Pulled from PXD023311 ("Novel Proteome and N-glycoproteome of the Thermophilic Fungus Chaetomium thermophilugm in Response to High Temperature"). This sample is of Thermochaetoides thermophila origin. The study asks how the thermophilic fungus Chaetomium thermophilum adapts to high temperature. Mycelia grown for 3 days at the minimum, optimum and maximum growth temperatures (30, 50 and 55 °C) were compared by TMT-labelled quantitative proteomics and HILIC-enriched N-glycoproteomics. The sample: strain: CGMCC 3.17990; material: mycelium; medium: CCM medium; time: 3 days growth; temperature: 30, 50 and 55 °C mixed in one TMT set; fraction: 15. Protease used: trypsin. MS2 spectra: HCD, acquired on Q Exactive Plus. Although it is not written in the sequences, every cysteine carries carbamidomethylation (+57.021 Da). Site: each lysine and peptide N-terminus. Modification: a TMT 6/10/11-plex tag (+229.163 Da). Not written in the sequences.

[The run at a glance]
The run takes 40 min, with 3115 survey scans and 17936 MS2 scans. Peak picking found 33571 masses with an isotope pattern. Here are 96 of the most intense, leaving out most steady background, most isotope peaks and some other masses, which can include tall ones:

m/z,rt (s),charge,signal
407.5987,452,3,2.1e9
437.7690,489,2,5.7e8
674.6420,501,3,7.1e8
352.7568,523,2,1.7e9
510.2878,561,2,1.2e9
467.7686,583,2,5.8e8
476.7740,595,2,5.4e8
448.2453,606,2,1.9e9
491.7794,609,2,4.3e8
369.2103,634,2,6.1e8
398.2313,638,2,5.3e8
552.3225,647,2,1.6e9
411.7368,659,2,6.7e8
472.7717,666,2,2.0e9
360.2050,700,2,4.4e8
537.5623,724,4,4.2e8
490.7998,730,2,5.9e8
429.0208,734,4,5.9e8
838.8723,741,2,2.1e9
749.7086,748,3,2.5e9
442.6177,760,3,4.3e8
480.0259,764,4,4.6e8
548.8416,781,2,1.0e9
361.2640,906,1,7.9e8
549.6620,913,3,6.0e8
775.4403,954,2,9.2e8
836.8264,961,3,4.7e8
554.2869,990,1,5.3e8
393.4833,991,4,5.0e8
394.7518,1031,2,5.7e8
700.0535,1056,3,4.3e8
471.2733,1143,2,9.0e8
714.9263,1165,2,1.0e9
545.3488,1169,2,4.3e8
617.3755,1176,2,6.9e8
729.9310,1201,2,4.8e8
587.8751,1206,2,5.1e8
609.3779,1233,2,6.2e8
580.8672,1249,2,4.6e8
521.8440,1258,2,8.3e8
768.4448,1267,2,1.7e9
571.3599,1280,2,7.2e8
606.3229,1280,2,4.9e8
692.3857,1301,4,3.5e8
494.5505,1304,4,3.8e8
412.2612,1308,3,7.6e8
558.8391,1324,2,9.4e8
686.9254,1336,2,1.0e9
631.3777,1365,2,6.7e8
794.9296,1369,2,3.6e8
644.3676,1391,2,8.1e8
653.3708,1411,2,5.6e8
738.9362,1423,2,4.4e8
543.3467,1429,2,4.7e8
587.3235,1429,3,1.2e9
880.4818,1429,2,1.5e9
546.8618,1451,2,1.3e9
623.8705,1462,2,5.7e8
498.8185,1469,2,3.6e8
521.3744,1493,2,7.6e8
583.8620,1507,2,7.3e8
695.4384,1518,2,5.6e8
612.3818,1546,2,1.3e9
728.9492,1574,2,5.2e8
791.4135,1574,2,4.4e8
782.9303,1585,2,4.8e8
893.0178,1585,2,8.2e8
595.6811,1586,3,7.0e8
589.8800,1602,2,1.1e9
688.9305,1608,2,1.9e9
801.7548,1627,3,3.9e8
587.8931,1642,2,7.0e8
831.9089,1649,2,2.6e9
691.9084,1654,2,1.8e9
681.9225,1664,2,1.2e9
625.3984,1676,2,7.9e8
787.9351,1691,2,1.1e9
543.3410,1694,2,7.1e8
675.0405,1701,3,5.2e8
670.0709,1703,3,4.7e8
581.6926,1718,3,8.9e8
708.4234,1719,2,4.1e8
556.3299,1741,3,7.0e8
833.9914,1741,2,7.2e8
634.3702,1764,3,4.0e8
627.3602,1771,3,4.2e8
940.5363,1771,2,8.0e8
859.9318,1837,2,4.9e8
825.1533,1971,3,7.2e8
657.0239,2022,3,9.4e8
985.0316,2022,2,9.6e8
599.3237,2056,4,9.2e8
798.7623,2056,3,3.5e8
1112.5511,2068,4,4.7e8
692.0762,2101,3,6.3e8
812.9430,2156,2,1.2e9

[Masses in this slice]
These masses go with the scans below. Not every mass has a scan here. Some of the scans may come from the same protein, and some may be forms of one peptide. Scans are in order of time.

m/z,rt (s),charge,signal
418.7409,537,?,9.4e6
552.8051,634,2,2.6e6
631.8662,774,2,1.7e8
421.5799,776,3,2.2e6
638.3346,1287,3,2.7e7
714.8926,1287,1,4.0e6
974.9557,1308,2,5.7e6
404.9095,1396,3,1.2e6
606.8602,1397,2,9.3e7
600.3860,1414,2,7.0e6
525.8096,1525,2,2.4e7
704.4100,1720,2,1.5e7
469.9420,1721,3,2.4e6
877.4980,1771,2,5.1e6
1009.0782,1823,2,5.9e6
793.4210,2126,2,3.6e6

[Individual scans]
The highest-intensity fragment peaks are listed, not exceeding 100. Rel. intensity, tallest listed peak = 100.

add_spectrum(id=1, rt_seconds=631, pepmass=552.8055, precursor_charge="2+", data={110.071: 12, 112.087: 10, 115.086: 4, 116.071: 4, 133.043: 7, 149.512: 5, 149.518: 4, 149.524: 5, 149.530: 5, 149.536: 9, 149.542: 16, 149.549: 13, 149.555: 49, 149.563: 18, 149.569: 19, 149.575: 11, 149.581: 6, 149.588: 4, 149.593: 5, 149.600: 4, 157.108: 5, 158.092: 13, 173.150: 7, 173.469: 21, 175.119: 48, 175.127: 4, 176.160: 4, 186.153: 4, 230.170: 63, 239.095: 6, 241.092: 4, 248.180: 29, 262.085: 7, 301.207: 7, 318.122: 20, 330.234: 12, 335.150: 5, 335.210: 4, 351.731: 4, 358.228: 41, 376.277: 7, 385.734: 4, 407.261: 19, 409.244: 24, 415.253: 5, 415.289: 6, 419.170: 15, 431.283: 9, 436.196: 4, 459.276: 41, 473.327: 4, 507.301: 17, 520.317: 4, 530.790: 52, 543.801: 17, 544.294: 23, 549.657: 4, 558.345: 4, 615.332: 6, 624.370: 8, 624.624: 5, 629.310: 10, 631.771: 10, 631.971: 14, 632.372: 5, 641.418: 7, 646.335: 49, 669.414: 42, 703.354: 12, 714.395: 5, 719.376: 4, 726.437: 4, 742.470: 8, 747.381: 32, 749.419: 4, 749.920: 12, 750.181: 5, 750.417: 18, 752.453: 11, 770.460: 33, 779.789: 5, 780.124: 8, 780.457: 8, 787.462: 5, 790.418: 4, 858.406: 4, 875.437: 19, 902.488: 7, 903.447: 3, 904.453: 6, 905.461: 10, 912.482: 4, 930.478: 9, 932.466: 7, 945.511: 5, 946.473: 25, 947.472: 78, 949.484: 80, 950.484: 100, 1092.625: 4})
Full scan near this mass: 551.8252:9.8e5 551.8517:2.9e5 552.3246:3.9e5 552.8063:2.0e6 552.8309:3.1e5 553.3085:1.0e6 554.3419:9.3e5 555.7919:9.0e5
Rank 1: QTPLTCR
Probability: 98%
Source protein: peptidylprolyl isomerase (CTHT_0005290, G0RY38, Chaetomium thermophilum)
Matched peaks: 112.087: Imm-R-NH3, 133.043: Imm-C(cam), 157.108: y1-H2O, 158.092: y1-NH3, 175.119: y1, 230.170: tag ion, 318.122: y2-NH3, 330.234: a1, 335.150: y2, 358.228: b1, 419.170: y3-NH3, 431.283: a2, 436.196: y3, 459.276: b2, 543.801: precursor-H2O++, 544.294: precursor-NH3++, 629.310: y5-NH3, 641.418: a4, 646.335: y5, 669.414: b4, 742.470: a5, 747.381: y6, 752.453: b5-H2O, 770.460: b5, 912.482: b6-H2O

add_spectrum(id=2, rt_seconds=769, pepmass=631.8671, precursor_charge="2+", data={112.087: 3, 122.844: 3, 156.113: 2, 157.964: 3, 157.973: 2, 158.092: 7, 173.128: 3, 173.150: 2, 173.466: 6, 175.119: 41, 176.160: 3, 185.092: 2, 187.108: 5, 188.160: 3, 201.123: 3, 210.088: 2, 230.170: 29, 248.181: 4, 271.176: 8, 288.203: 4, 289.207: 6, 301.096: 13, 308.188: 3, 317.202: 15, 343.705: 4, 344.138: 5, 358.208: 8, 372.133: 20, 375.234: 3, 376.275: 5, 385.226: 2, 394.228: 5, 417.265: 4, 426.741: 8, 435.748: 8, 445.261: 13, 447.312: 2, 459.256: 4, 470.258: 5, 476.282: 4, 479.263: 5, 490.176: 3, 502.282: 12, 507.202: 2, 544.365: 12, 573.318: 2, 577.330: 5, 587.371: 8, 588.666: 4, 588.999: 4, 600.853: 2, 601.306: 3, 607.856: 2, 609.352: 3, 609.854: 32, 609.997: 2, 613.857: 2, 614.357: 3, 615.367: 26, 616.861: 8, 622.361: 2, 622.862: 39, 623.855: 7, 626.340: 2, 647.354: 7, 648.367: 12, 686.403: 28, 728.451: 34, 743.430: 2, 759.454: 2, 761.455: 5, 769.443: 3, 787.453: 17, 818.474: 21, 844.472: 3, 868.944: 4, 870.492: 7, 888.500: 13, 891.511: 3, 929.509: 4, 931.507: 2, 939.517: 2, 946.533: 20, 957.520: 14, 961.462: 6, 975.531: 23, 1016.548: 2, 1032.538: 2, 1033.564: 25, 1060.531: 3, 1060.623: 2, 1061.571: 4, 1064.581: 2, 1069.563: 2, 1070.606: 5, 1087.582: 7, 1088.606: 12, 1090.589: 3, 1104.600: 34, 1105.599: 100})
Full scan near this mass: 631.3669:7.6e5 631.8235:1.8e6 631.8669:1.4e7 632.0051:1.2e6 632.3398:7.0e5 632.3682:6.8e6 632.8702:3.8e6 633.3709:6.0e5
Rank 1: SQGIATTSLR
Probability: 99%
Source protein: D-xylose 1-dehydrogenase (NADP(+), D-xylono-1,5-lactone-forming) (CTHT_0008410, G0S017, Chaetomium thermophilum)
Matched peaks: 112.087: Imm-R-NH3, 158.092: y1-NH3, 173.128: internal-SL-CO, 175.119: y1, 201.123: internal-SL, 230.170: tag ion, 271.176: y2-NH3, 288.203: y2, 289.207: a1, 317.202: b1, 358.208: y3-NH3, 375.234: y3, 417.265: a2, 445.261: b2, 459.256: y4-NH3, 476.282: y4, 502.282: b3, 577.330: y5, 587.371: a4, 615.367: b4, 622.862: precursor-H2O++, 648.367: y6, 686.403: b5, 759.454: a6, 761.455: y7, 769.443: b6-H2O, 787.453: b6, 818.474: y8, 870.492: b7-H2O, 888.500: b7, 929.509: y9-NH3, 946.533: y9, 957.520: b8-H2O, 975.531: b8, 1060.623: a9, 1070.606: b9-H2O, 1088.606: b9

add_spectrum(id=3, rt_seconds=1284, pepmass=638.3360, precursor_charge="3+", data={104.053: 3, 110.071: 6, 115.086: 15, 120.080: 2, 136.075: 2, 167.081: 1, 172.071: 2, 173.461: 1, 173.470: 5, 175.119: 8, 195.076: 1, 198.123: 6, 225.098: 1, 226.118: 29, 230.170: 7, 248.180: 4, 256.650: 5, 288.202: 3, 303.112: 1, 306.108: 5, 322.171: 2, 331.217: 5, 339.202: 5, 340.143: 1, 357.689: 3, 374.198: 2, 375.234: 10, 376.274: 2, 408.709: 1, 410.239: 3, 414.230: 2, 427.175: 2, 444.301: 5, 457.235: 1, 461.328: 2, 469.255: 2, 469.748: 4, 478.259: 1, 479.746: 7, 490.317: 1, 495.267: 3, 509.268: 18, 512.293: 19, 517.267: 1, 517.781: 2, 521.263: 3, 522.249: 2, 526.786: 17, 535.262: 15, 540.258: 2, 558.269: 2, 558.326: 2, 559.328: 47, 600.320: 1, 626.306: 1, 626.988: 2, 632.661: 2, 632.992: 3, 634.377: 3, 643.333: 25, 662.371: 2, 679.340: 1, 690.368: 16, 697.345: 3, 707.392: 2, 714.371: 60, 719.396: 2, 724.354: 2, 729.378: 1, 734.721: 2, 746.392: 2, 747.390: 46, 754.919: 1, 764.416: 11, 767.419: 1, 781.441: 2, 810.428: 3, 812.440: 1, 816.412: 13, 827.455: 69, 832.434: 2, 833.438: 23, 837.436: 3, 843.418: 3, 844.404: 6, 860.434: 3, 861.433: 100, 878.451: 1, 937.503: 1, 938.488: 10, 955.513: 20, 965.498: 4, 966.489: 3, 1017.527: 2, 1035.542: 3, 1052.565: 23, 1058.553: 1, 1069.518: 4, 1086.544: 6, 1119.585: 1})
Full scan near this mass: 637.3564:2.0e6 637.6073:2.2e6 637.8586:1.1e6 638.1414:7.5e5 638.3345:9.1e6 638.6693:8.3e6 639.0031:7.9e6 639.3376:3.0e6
Rank 1: TLDMGNPQLAMHSIR
Probability: 99%
Source protein: aspartyl aminopeptidase (CTHT_0070450, G0SHL4, Chaetomium thermophilum)
Matched peaks: 104.053: Imm-M, 110.071: Imm-H, 172.071: internal-GN, 175.119: y1, 198.123: internal-PQ-CO, 225.098: internal-HS, 226.118: internal-PQ, 230.170: tag ion, 256.650: y4++, 288.202: y2, 303.112: internal-MGN, 322.171: y5++, 331.217: b1, 339.202: internal-PQL, 340.143: internal-AMH, 357.689: y6++, 375.234: y3, 410.239: internal-PQLA, 414.230: y7++, 427.175: internal-AMHS, 444.301: b2, 469.255: y8-H2O++, 469.748: y8-NH3++, 478.259: y8++, 495.267: y4-NH3, 512.293: y4, 517.781: y9-H2O++, 526.786: y9++, 559.328: b3, 626.306: y5-NH3, 632.661: precursor-NH3+++, 632.992: precursor-NH3+++ 13C, 643.333: y5, 662.371: a4, 690.368: b4, 697.345: y6-NH3, 714.371: y6, 719.396: a5, 729.378: b5-H2O, 747.390: b5, 810.428: y7-NH3, 827.455: y7, 833.438: a6, 843.418: b6-H2O, 844.404: b6-NH3, 861.433: b6, 937.503: y8-H2O, 938.488: y8-NH3, 955.513: y8, 1035.542: y9-NH3, 1052.565: y9, 1058.553: a8, 1069.518: b8-NH3, 1086.544: b8

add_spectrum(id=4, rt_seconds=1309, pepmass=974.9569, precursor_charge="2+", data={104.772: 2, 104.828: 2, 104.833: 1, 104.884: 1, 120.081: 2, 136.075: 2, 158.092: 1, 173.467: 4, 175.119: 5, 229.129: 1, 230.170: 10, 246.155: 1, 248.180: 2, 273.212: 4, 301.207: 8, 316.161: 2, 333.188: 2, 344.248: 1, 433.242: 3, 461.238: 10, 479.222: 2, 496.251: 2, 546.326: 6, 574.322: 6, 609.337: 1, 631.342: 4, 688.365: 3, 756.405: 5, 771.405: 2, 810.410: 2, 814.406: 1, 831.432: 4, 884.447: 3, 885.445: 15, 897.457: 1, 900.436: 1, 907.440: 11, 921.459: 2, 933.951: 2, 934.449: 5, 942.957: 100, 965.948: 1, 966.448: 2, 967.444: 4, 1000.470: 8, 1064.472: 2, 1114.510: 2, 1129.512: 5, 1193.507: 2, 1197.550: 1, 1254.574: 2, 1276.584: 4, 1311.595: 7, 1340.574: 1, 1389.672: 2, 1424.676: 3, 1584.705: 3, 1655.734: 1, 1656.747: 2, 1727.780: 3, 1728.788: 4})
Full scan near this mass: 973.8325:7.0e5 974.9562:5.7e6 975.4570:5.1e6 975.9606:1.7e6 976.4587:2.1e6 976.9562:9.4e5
Rank 1: ACIGGM[+15.9949]NDEFIYSAR
Probability: 99%
Source protein: aspartyl aminopeptidase (CTHT_0070450, G0SHL4, Chaetomium thermophilum)
Matched peaks: 120.081: Imm-F, 136.075: Imm-Y, 158.092: y1-NH3, 175.119: y1, 229.129: y2-NH3, 230.170: tag ion, 246.155: y2, 273.212: a1, 301.207: b1, 316.161: y3-NH3, 333.188: y3, 433.242: a2, 461.238: b2, 479.222: y4-NH3, 496.251: y4, 546.326: a3, 574.322: b3, 609.337: y5, 631.342: b4, 688.365: b5, 756.405: y6, 771.405: b6-CH4SO, 885.445: y7, 942.957: precursor-CH4SO++, 965.948: precursor-H2O++, 966.448: precursor-NH3++, 1000.470: y8, 1064.472: b8, 1114.510: y9, 1129.512: b9-CH4SO, 1193.507: b9, 1197.550: y10-CH4SO, 1254.574: y11-CH4SO, 1276.584: b10-CH4SO, 1311.595: y12-CH4SO, 1340.574: b10, 1389.672: b11-CH4SO, 1424.676: y13-CH4SO, 1584.705: y14-CH4SO

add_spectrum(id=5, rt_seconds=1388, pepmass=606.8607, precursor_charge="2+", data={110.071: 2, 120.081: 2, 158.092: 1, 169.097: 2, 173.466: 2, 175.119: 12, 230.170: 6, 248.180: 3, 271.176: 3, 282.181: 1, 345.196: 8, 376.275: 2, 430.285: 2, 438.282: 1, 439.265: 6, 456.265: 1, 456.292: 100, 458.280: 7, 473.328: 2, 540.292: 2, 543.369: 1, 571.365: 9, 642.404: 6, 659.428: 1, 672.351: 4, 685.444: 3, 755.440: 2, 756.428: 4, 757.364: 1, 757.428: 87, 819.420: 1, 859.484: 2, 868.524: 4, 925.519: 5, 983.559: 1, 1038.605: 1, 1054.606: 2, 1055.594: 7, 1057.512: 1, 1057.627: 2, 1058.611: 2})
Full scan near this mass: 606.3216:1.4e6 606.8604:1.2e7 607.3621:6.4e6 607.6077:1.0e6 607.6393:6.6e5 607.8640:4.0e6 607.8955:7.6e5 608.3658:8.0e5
Rank 1: DLLADPALR
Probability: 99%
Source protein: D-xylose 1-dehydrogenase (NADP(+), D-xylono-1,5-lactone-forming) (CTHT_0008410, G0S017, Chaetomium thermophilum)
Matched peaks: 158.092: y1-NH3, 169.097: internal-PA, 175.119: y1, 230.170: tag ion, 271.176: y2-NH3, 282.181: internal-PAL, 345.196: b1, 430.285: a2, 438.282: y4-H2O, 439.265: y4-NH3, 456.292: y4, 458.280: b2, 543.369: a3, 571.365: b3, 642.404: b4, 755.440: y7, 757.428: b5, 868.524: y8, 925.519: b7, 1038.605: b8

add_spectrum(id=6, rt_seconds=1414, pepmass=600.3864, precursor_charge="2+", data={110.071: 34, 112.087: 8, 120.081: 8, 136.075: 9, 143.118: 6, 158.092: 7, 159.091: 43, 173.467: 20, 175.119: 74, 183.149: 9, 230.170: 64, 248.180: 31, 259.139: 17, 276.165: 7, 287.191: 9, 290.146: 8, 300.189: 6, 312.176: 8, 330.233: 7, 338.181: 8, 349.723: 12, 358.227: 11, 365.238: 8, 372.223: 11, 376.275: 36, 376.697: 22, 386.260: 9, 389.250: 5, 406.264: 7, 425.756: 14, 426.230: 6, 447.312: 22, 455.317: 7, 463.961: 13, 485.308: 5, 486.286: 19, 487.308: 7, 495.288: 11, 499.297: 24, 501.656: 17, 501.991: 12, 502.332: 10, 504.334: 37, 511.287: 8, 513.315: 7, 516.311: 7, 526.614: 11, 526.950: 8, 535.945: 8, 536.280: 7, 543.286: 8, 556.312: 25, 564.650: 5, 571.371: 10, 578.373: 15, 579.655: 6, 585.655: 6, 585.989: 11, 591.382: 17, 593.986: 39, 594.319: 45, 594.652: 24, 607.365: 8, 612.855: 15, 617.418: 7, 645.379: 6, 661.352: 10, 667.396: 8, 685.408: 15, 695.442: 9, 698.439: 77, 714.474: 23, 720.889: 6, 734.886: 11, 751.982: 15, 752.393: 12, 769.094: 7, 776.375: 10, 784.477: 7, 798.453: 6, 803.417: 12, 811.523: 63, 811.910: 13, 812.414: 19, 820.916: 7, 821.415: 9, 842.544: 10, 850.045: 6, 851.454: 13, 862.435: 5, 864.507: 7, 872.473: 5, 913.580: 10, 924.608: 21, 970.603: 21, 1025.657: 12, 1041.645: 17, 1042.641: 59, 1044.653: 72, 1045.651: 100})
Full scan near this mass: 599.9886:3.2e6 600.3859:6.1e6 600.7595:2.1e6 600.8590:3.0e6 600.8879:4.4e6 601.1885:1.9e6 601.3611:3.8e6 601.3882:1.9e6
Rank 1: GAQLVLLTR
Probability: 99%
Source protein: Oxidoreductase-like protein (CTHT_0032850, G0S5G2, Chaetomium thermophilum)
Matched peaks: 112.087: Imm-R-NH3, 158.092: y1-NH3, 175.119: y1, 230.170: tag ion, 259.139: y2-NH3, 276.165: y2, 287.191: b1, 330.233: a2, 358.227: b2, 372.223: y3-NH3, 389.250: y3, 485.308: y4-NH3, 486.286: b3, 502.332: y4, 591.382: precursor-H2O++, 698.439: b5, 811.523: b6, 842.544: y7, 913.580: y8, 924.608: b7, 1025.657: b8

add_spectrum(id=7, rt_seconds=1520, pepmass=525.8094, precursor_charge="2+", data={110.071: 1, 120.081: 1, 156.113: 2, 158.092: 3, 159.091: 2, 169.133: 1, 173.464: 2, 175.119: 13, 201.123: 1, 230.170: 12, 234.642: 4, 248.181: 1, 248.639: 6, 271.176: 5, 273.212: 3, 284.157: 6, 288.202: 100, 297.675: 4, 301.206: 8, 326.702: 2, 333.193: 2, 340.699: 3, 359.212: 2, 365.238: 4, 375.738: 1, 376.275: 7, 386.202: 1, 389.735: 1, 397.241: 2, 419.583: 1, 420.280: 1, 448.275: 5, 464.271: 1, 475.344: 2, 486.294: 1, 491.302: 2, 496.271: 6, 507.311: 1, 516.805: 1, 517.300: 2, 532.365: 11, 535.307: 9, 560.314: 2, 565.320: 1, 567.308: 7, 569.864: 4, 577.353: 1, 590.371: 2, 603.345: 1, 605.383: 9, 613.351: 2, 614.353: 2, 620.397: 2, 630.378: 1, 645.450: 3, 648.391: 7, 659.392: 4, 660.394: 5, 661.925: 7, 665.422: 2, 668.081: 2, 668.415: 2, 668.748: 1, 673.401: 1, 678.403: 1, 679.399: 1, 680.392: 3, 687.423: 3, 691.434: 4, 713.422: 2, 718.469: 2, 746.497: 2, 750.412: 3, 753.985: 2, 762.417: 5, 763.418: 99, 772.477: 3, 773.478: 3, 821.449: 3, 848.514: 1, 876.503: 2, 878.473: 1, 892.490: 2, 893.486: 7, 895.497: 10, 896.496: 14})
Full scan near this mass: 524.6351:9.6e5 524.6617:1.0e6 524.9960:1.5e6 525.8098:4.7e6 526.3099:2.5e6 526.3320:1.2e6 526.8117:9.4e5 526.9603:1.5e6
Rank 1: AFSLDLR
Probability: 99%
Source protein: Peptidase A1 domain-containing protein (CTHT_0041530, G0SAA2, Chaetomium thermophilum)
Matched peaks: 120.081: Imm-F, 158.092: y1-NH3, 175.119: y1, 201.123: internal-SL, 230.170: tag ion, 271.176: y2-NH3, 273.212: a1, 288.202: y2, 301.206: b1, 386.202: y3-NH3, 420.280: a2, 448.275: b2, 507.311: a3, 516.805: precursor-H2O++, 517.300: precursor-NH3++, 535.307: b3, 603.345: y5, 620.397: a4, 630.378: b4-H2O, 648.391: b4, 750.412: y6, 763.418: b5, 876.503: b6
Likely co-fragmented peptide: TISGALLPVDK (3+, m/z 524.66): 376.275: y1, 491.302: y2, 590.371: y3, 659.392: b5, 687.423: y4, 772.477: b6

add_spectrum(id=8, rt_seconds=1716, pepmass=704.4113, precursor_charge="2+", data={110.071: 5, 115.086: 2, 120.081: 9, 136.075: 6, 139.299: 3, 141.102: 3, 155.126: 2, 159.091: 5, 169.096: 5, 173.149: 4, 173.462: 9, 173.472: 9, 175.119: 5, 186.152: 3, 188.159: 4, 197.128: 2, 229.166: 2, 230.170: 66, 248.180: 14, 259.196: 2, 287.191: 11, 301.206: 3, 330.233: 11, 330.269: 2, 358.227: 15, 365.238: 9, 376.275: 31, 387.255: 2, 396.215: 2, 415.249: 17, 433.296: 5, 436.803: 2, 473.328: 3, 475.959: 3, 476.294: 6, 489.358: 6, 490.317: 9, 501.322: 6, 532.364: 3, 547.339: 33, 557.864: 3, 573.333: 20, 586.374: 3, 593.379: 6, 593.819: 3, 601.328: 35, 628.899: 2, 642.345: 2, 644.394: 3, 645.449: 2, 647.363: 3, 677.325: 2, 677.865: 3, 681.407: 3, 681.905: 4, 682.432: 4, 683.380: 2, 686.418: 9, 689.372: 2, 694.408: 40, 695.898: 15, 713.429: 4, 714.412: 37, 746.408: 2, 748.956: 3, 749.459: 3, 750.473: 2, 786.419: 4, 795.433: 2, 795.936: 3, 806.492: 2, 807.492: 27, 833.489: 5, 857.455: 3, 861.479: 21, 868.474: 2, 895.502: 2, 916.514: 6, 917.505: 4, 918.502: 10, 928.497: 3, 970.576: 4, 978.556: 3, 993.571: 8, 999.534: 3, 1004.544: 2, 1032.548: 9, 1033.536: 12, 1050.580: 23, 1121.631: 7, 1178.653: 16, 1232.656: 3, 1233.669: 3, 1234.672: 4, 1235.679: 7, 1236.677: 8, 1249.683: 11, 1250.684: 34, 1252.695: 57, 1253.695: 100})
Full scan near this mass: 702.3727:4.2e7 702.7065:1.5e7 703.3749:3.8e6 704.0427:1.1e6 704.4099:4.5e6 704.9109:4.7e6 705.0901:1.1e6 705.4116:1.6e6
Rank 1: GAGWLFGNK
Probability: 99%
Source protein: Serine/threonine-protein phosphatase (CTHT_0002040, G0RZ82, Chaetomium thermophilum)
Matched peaks: 120.081: Imm-F, 159.091: Imm-W, 230.170: tag ion, 259.196: a1, 287.191: b1, 330.233: a2, 358.227: b2, 376.275: y1, 387.255: a3, 415.249: b3, 490.317: y2, 547.339: y3, 573.333: a4, 601.328: b4, 686.418: a5, 694.408: y4, 695.898: precursor-NH3++, 714.412: b5, 807.492: y5, 833.489: a6, 861.479: b6, 918.502: b7, 993.571: y6, 1004.544: a8, 1032.548: b8, 1121.631: y8

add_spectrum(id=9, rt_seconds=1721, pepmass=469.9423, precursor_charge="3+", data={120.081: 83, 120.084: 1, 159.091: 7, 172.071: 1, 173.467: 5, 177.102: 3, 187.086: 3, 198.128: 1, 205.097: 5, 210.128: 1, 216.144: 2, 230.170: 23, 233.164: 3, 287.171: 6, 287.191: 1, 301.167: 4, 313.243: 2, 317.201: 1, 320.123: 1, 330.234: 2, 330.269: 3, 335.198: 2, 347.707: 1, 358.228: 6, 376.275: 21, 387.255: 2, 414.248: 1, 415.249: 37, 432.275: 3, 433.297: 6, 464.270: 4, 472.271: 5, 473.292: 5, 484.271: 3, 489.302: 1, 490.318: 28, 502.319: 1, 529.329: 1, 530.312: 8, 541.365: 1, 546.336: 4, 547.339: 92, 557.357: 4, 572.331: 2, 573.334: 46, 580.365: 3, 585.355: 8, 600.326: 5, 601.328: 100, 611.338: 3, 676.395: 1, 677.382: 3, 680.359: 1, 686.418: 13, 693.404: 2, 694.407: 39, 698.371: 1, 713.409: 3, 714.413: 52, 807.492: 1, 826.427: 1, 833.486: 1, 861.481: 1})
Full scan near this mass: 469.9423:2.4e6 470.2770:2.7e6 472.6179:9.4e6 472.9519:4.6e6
The same neutral mass as scan 8, at another charge and at about the same time. The peaks in common include that scan's b4, b5, b6, y1, y2, y3, y4 and y5.
Rank 1: GAGWLFGNK
Probability: 99%
Source protein: Serine/threonine-protein phosphatase (CTHT_0002040, G0RZ82, Chaetomium thermophilum)
Matched peaks: 120.081: Imm-F, 159.091: Imm-W, 172.071: internal-GN, 177.102: internal-FG-CO, 205.097: internal-FG, 230.170: tag ion, 287.191: b1, 330.234: a2, 347.707: y4++, 358.228: b2, 376.275: y1, 387.255: a3, 415.249: b3, 464.270: precursor-NH3+++, 473.292: y2-NH3, 490.318: y2, 529.329: y3-H2O, 530.312: y3-NH3, 547.339: y3, 573.334: a4, 601.328: b4, 676.395: y4-H2O, 677.382: y4-NH3, 686.418: a5, 694.407: y4, 714.413: b5, 807.492: y5, 833.486: a6, 861.481: b6

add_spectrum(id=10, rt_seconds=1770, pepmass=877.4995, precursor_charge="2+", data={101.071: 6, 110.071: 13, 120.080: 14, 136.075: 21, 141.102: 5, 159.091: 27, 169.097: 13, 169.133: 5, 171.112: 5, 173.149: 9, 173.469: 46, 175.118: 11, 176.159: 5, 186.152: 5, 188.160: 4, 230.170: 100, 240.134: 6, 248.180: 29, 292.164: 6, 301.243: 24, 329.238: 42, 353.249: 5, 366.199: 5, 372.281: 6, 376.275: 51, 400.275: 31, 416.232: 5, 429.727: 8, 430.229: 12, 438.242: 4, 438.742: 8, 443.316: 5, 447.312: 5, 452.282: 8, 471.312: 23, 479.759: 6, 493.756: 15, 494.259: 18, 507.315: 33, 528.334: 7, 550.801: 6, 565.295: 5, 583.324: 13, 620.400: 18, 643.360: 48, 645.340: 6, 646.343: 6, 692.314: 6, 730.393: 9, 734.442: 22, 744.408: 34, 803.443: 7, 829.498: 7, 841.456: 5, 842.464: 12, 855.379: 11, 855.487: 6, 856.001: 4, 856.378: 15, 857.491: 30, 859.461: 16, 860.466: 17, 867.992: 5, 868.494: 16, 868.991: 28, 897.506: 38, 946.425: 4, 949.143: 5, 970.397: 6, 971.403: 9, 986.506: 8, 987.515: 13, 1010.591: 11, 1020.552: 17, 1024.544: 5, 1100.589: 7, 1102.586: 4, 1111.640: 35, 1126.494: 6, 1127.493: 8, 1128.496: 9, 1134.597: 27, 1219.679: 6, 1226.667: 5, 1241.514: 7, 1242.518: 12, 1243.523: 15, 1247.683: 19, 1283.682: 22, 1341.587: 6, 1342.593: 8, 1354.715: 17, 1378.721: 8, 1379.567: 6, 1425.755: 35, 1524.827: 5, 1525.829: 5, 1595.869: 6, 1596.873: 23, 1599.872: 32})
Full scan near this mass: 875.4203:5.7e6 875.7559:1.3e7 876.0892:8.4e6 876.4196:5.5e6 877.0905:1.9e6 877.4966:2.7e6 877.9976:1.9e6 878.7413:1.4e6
Rank 1: VAAGDTIYNLMK
Probability: 99%
Source protein: peptidylprolyl isomerase (CTHT_0005290, G0RY38, Chaetomium thermophilum)
Matched peaks: 136.075: Imm-Y, 230.170: tag ion, 301.243: a1, 329.238: b1, 372.281: a2, 376.275: y1, 400.275: b2, 443.316: a3, 471.312: b3, 507.315: y2, 528.334: b4, 620.400: y3, 643.360: b5, 734.442: y4, 744.408: b6, 829.498: a7, 857.491: b7, 868.494: precursor-H2O++, 868.991: precursor-NH3++, 897.506: y5, 1010.591: y6, 1020.552: b8, 1111.640: y7, 1134.597: b9, 1219.679: a10, 1226.667: y8, 1247.683: b10, 1283.682: y9, 1354.715: y10, 1378.721: b11, 1425.755: y11

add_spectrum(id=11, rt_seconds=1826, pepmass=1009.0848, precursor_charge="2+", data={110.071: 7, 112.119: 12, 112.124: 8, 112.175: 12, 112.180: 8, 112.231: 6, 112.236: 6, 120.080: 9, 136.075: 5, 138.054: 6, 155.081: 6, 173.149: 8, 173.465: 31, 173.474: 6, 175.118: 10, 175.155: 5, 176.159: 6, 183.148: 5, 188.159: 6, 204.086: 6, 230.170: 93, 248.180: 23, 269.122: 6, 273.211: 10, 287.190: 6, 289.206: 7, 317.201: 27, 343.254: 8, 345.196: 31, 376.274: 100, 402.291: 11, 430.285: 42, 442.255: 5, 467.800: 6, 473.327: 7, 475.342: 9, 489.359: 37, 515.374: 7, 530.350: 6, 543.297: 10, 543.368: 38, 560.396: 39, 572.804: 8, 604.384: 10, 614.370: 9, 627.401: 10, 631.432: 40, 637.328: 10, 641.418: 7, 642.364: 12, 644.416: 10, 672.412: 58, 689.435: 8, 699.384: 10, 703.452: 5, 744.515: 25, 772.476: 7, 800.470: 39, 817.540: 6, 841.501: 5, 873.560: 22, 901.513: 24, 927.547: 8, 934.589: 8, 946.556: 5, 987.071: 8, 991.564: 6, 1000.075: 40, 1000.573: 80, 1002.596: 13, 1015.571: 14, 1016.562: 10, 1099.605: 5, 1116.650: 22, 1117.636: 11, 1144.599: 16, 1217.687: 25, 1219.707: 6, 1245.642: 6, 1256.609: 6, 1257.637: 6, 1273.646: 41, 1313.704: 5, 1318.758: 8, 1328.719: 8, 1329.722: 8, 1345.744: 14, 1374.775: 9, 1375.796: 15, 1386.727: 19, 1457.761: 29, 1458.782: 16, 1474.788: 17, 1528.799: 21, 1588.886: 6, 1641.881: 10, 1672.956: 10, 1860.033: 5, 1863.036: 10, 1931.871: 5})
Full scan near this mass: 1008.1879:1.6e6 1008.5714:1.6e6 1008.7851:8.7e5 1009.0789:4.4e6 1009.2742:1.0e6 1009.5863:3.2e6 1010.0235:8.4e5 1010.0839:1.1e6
Rank 1: SLLEQTNEEIAAIK
Probability: 99%
Source protein: peptidylprolyl isomerase (CTHT_0005290, G0RY38, Chaetomium thermophilum)
Matched peaks: 230.170: tag ion, 289.206: a1, 317.201: b1, 376.274: y1, 402.291: a2, 430.285: b2, 489.359: y2, 515.374: a3, 543.368: b3, 560.396: y3, 631.432: y4, 644.416: a4, 672.412: b4, 744.515: y5, 772.476: a5, 800.470: b5, 873.560: y6, 901.513: b6, 1000.075: precursor-H2O++, 1000.573: precursor-NH3++, 1002.596: y7, 1099.605: y8-NH3, 1116.650: y8, 1144.599: b8, 1217.687: y9, 1245.642: a9, 1256.609: b9-NH3, 1273.646: b9, 1328.719: y10-NH3, 1329.722: y10-NH3 13C, 1345.744: y10, 1386.727: b10, 1457.761: b11, 1474.788: y11, 1528.799: b12, 1641.881: b13
Likely co-fragmented peptide: DPTVGPFGAELVEVK (2+, m/z 1008.57): 475.342: y2, 543.297: b3, 604.384: y3, 642.364: b4, 699.384: b5, 703.452: y4, 1374.775: y11

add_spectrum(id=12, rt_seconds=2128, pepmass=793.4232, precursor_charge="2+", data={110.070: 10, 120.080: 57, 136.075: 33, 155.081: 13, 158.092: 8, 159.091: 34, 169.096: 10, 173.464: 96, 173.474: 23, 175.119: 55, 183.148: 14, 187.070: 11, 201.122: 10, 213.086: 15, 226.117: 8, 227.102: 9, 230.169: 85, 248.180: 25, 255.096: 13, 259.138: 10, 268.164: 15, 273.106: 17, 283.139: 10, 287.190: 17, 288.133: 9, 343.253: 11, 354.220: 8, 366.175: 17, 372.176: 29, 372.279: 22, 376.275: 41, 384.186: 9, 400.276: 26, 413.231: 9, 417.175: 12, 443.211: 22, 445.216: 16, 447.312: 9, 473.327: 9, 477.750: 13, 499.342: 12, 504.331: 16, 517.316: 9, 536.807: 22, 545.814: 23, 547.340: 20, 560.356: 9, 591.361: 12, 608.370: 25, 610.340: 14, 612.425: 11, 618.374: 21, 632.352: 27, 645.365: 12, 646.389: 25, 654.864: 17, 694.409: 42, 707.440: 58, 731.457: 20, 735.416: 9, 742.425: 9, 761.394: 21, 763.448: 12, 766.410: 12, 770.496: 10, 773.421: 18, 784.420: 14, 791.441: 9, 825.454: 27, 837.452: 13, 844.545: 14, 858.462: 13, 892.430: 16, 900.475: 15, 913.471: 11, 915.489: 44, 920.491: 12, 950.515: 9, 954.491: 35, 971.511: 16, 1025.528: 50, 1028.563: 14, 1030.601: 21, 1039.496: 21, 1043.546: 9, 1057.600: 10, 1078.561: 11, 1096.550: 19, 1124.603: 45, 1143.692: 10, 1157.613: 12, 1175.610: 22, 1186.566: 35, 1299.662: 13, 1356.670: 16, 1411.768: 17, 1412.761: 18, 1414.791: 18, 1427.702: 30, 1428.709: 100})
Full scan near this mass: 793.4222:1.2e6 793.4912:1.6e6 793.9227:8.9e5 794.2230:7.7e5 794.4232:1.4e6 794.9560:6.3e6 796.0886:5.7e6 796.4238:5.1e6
Rank 1: GLFFMEAVWTR
Probability: 99%
Source protein: D-xylose 1-dehydrogenase (NADP(+), D-xylono-1,5-lactone-forming) (CTHT_0008410, G0S017, Chaetomium thermophilum)
Matched peaks: 120.080: Imm-F, 158.092: y1-NH3, 159.091: Imm-W, 175.119: y1, 230.169: tag ion, 259.138: y2-NH3, 287.190: b1, 372.279: a2, 400.276: b2, 445.216: y3-NH3, 547.340: b3, 632.352: y5, 694.409: b4, 761.394: y6, 784.420: precursor-H2O++, 825.454: b5, 892.430: y7, 954.491: b6, 1025.528: b7, 1039.496: y8, 1124.603: b8, 1186.566: y9, 1299.662: y10

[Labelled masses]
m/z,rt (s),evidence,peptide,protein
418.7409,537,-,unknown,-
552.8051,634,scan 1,QTPLTCR,peptidylprolyl isomerase (G0RY38)
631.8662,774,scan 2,SQGIATTSLR,"D-xylose 1-dehydrogenase (NADP(+), D-xylono-1,5-lactone-forming) (G0S017)"
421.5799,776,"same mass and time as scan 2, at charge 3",SQGIATTSLR,"D-xylose 1-dehydrogenase (NADP(+), D-xylono-1,5-lactone-forming) (G0S017)"
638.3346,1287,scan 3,TLDMGNPQLAMHSIR,aspartyl aminopeptidase (G0SHL4)
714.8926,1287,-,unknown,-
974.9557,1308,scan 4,ACIGGM[+15.9949]NDEFIYSAR,aspartyl aminopeptidase (G0SHL4)
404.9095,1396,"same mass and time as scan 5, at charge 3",DLLADPALR,"D-xylose 1-dehydrogenase (NADP(+), D-xylono-1,5-lactone-forming) (G0S017)"
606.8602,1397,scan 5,DLLADPALR,"D-xylose 1-dehydrogenase (NADP(+), D-xylono-1,5-lactone-forming) (G0S017)"
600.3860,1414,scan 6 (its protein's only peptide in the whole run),GAQLVLLTR,Oxidoreductase-like protein (G0S5G2) (rests on one peptide)
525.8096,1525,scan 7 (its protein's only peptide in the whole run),AFSLDLR,Peptidase A1 domain-containing protein (G0SAA2) (rests on one peptide)
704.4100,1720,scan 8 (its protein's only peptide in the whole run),GAGWLFGNK,Serine/threonine-protein phosphatase (G0RZ82) (rests on one peptide)
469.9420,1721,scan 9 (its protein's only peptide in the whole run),GAGWLFGNK,Serine/threonine-protein phosphatase (G0RZ82) (rests on one peptide)
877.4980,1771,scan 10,VAAGDTIYNLMK,peptidylprolyl isomerase (G0RY38)
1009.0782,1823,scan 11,SLLEQTNEEIAAIK,peptidylprolyl isomerase (G0RY38)
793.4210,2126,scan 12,GLFFMEAVWTR,"D-xylose 1-dehydrogenase (NADP(+), D-xylono-1,5-lactone-forming) (G0S017)"

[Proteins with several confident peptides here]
- Scans 1, 10 and 11: 3 peptides of peptidylprolyl isomerase (CTHT_0005290, G0RY38, Chaetomium thermophilum). These scans cover residues 32-38, 159-170 and 341-354 of its 577 residues.
- Scans 2, 5 and 12: 3 peptides of D-xylose 1-dehydrogenase (NADP(+), D-xylono-1,5-lactone-forming) (CTHT_0008410, G0S017, Chaetomium thermophilum). These scans cover residues 24-32, 131-141 and 252-261 of its 391 residues.
- Scans 3 and 4: 2 peptides of aspartyl aminopeptidase (CTHT_0070450, G0SHL4, Chaetomium thermophilum). These scans cover residues 248-262 and 438-452 of its 484 residues.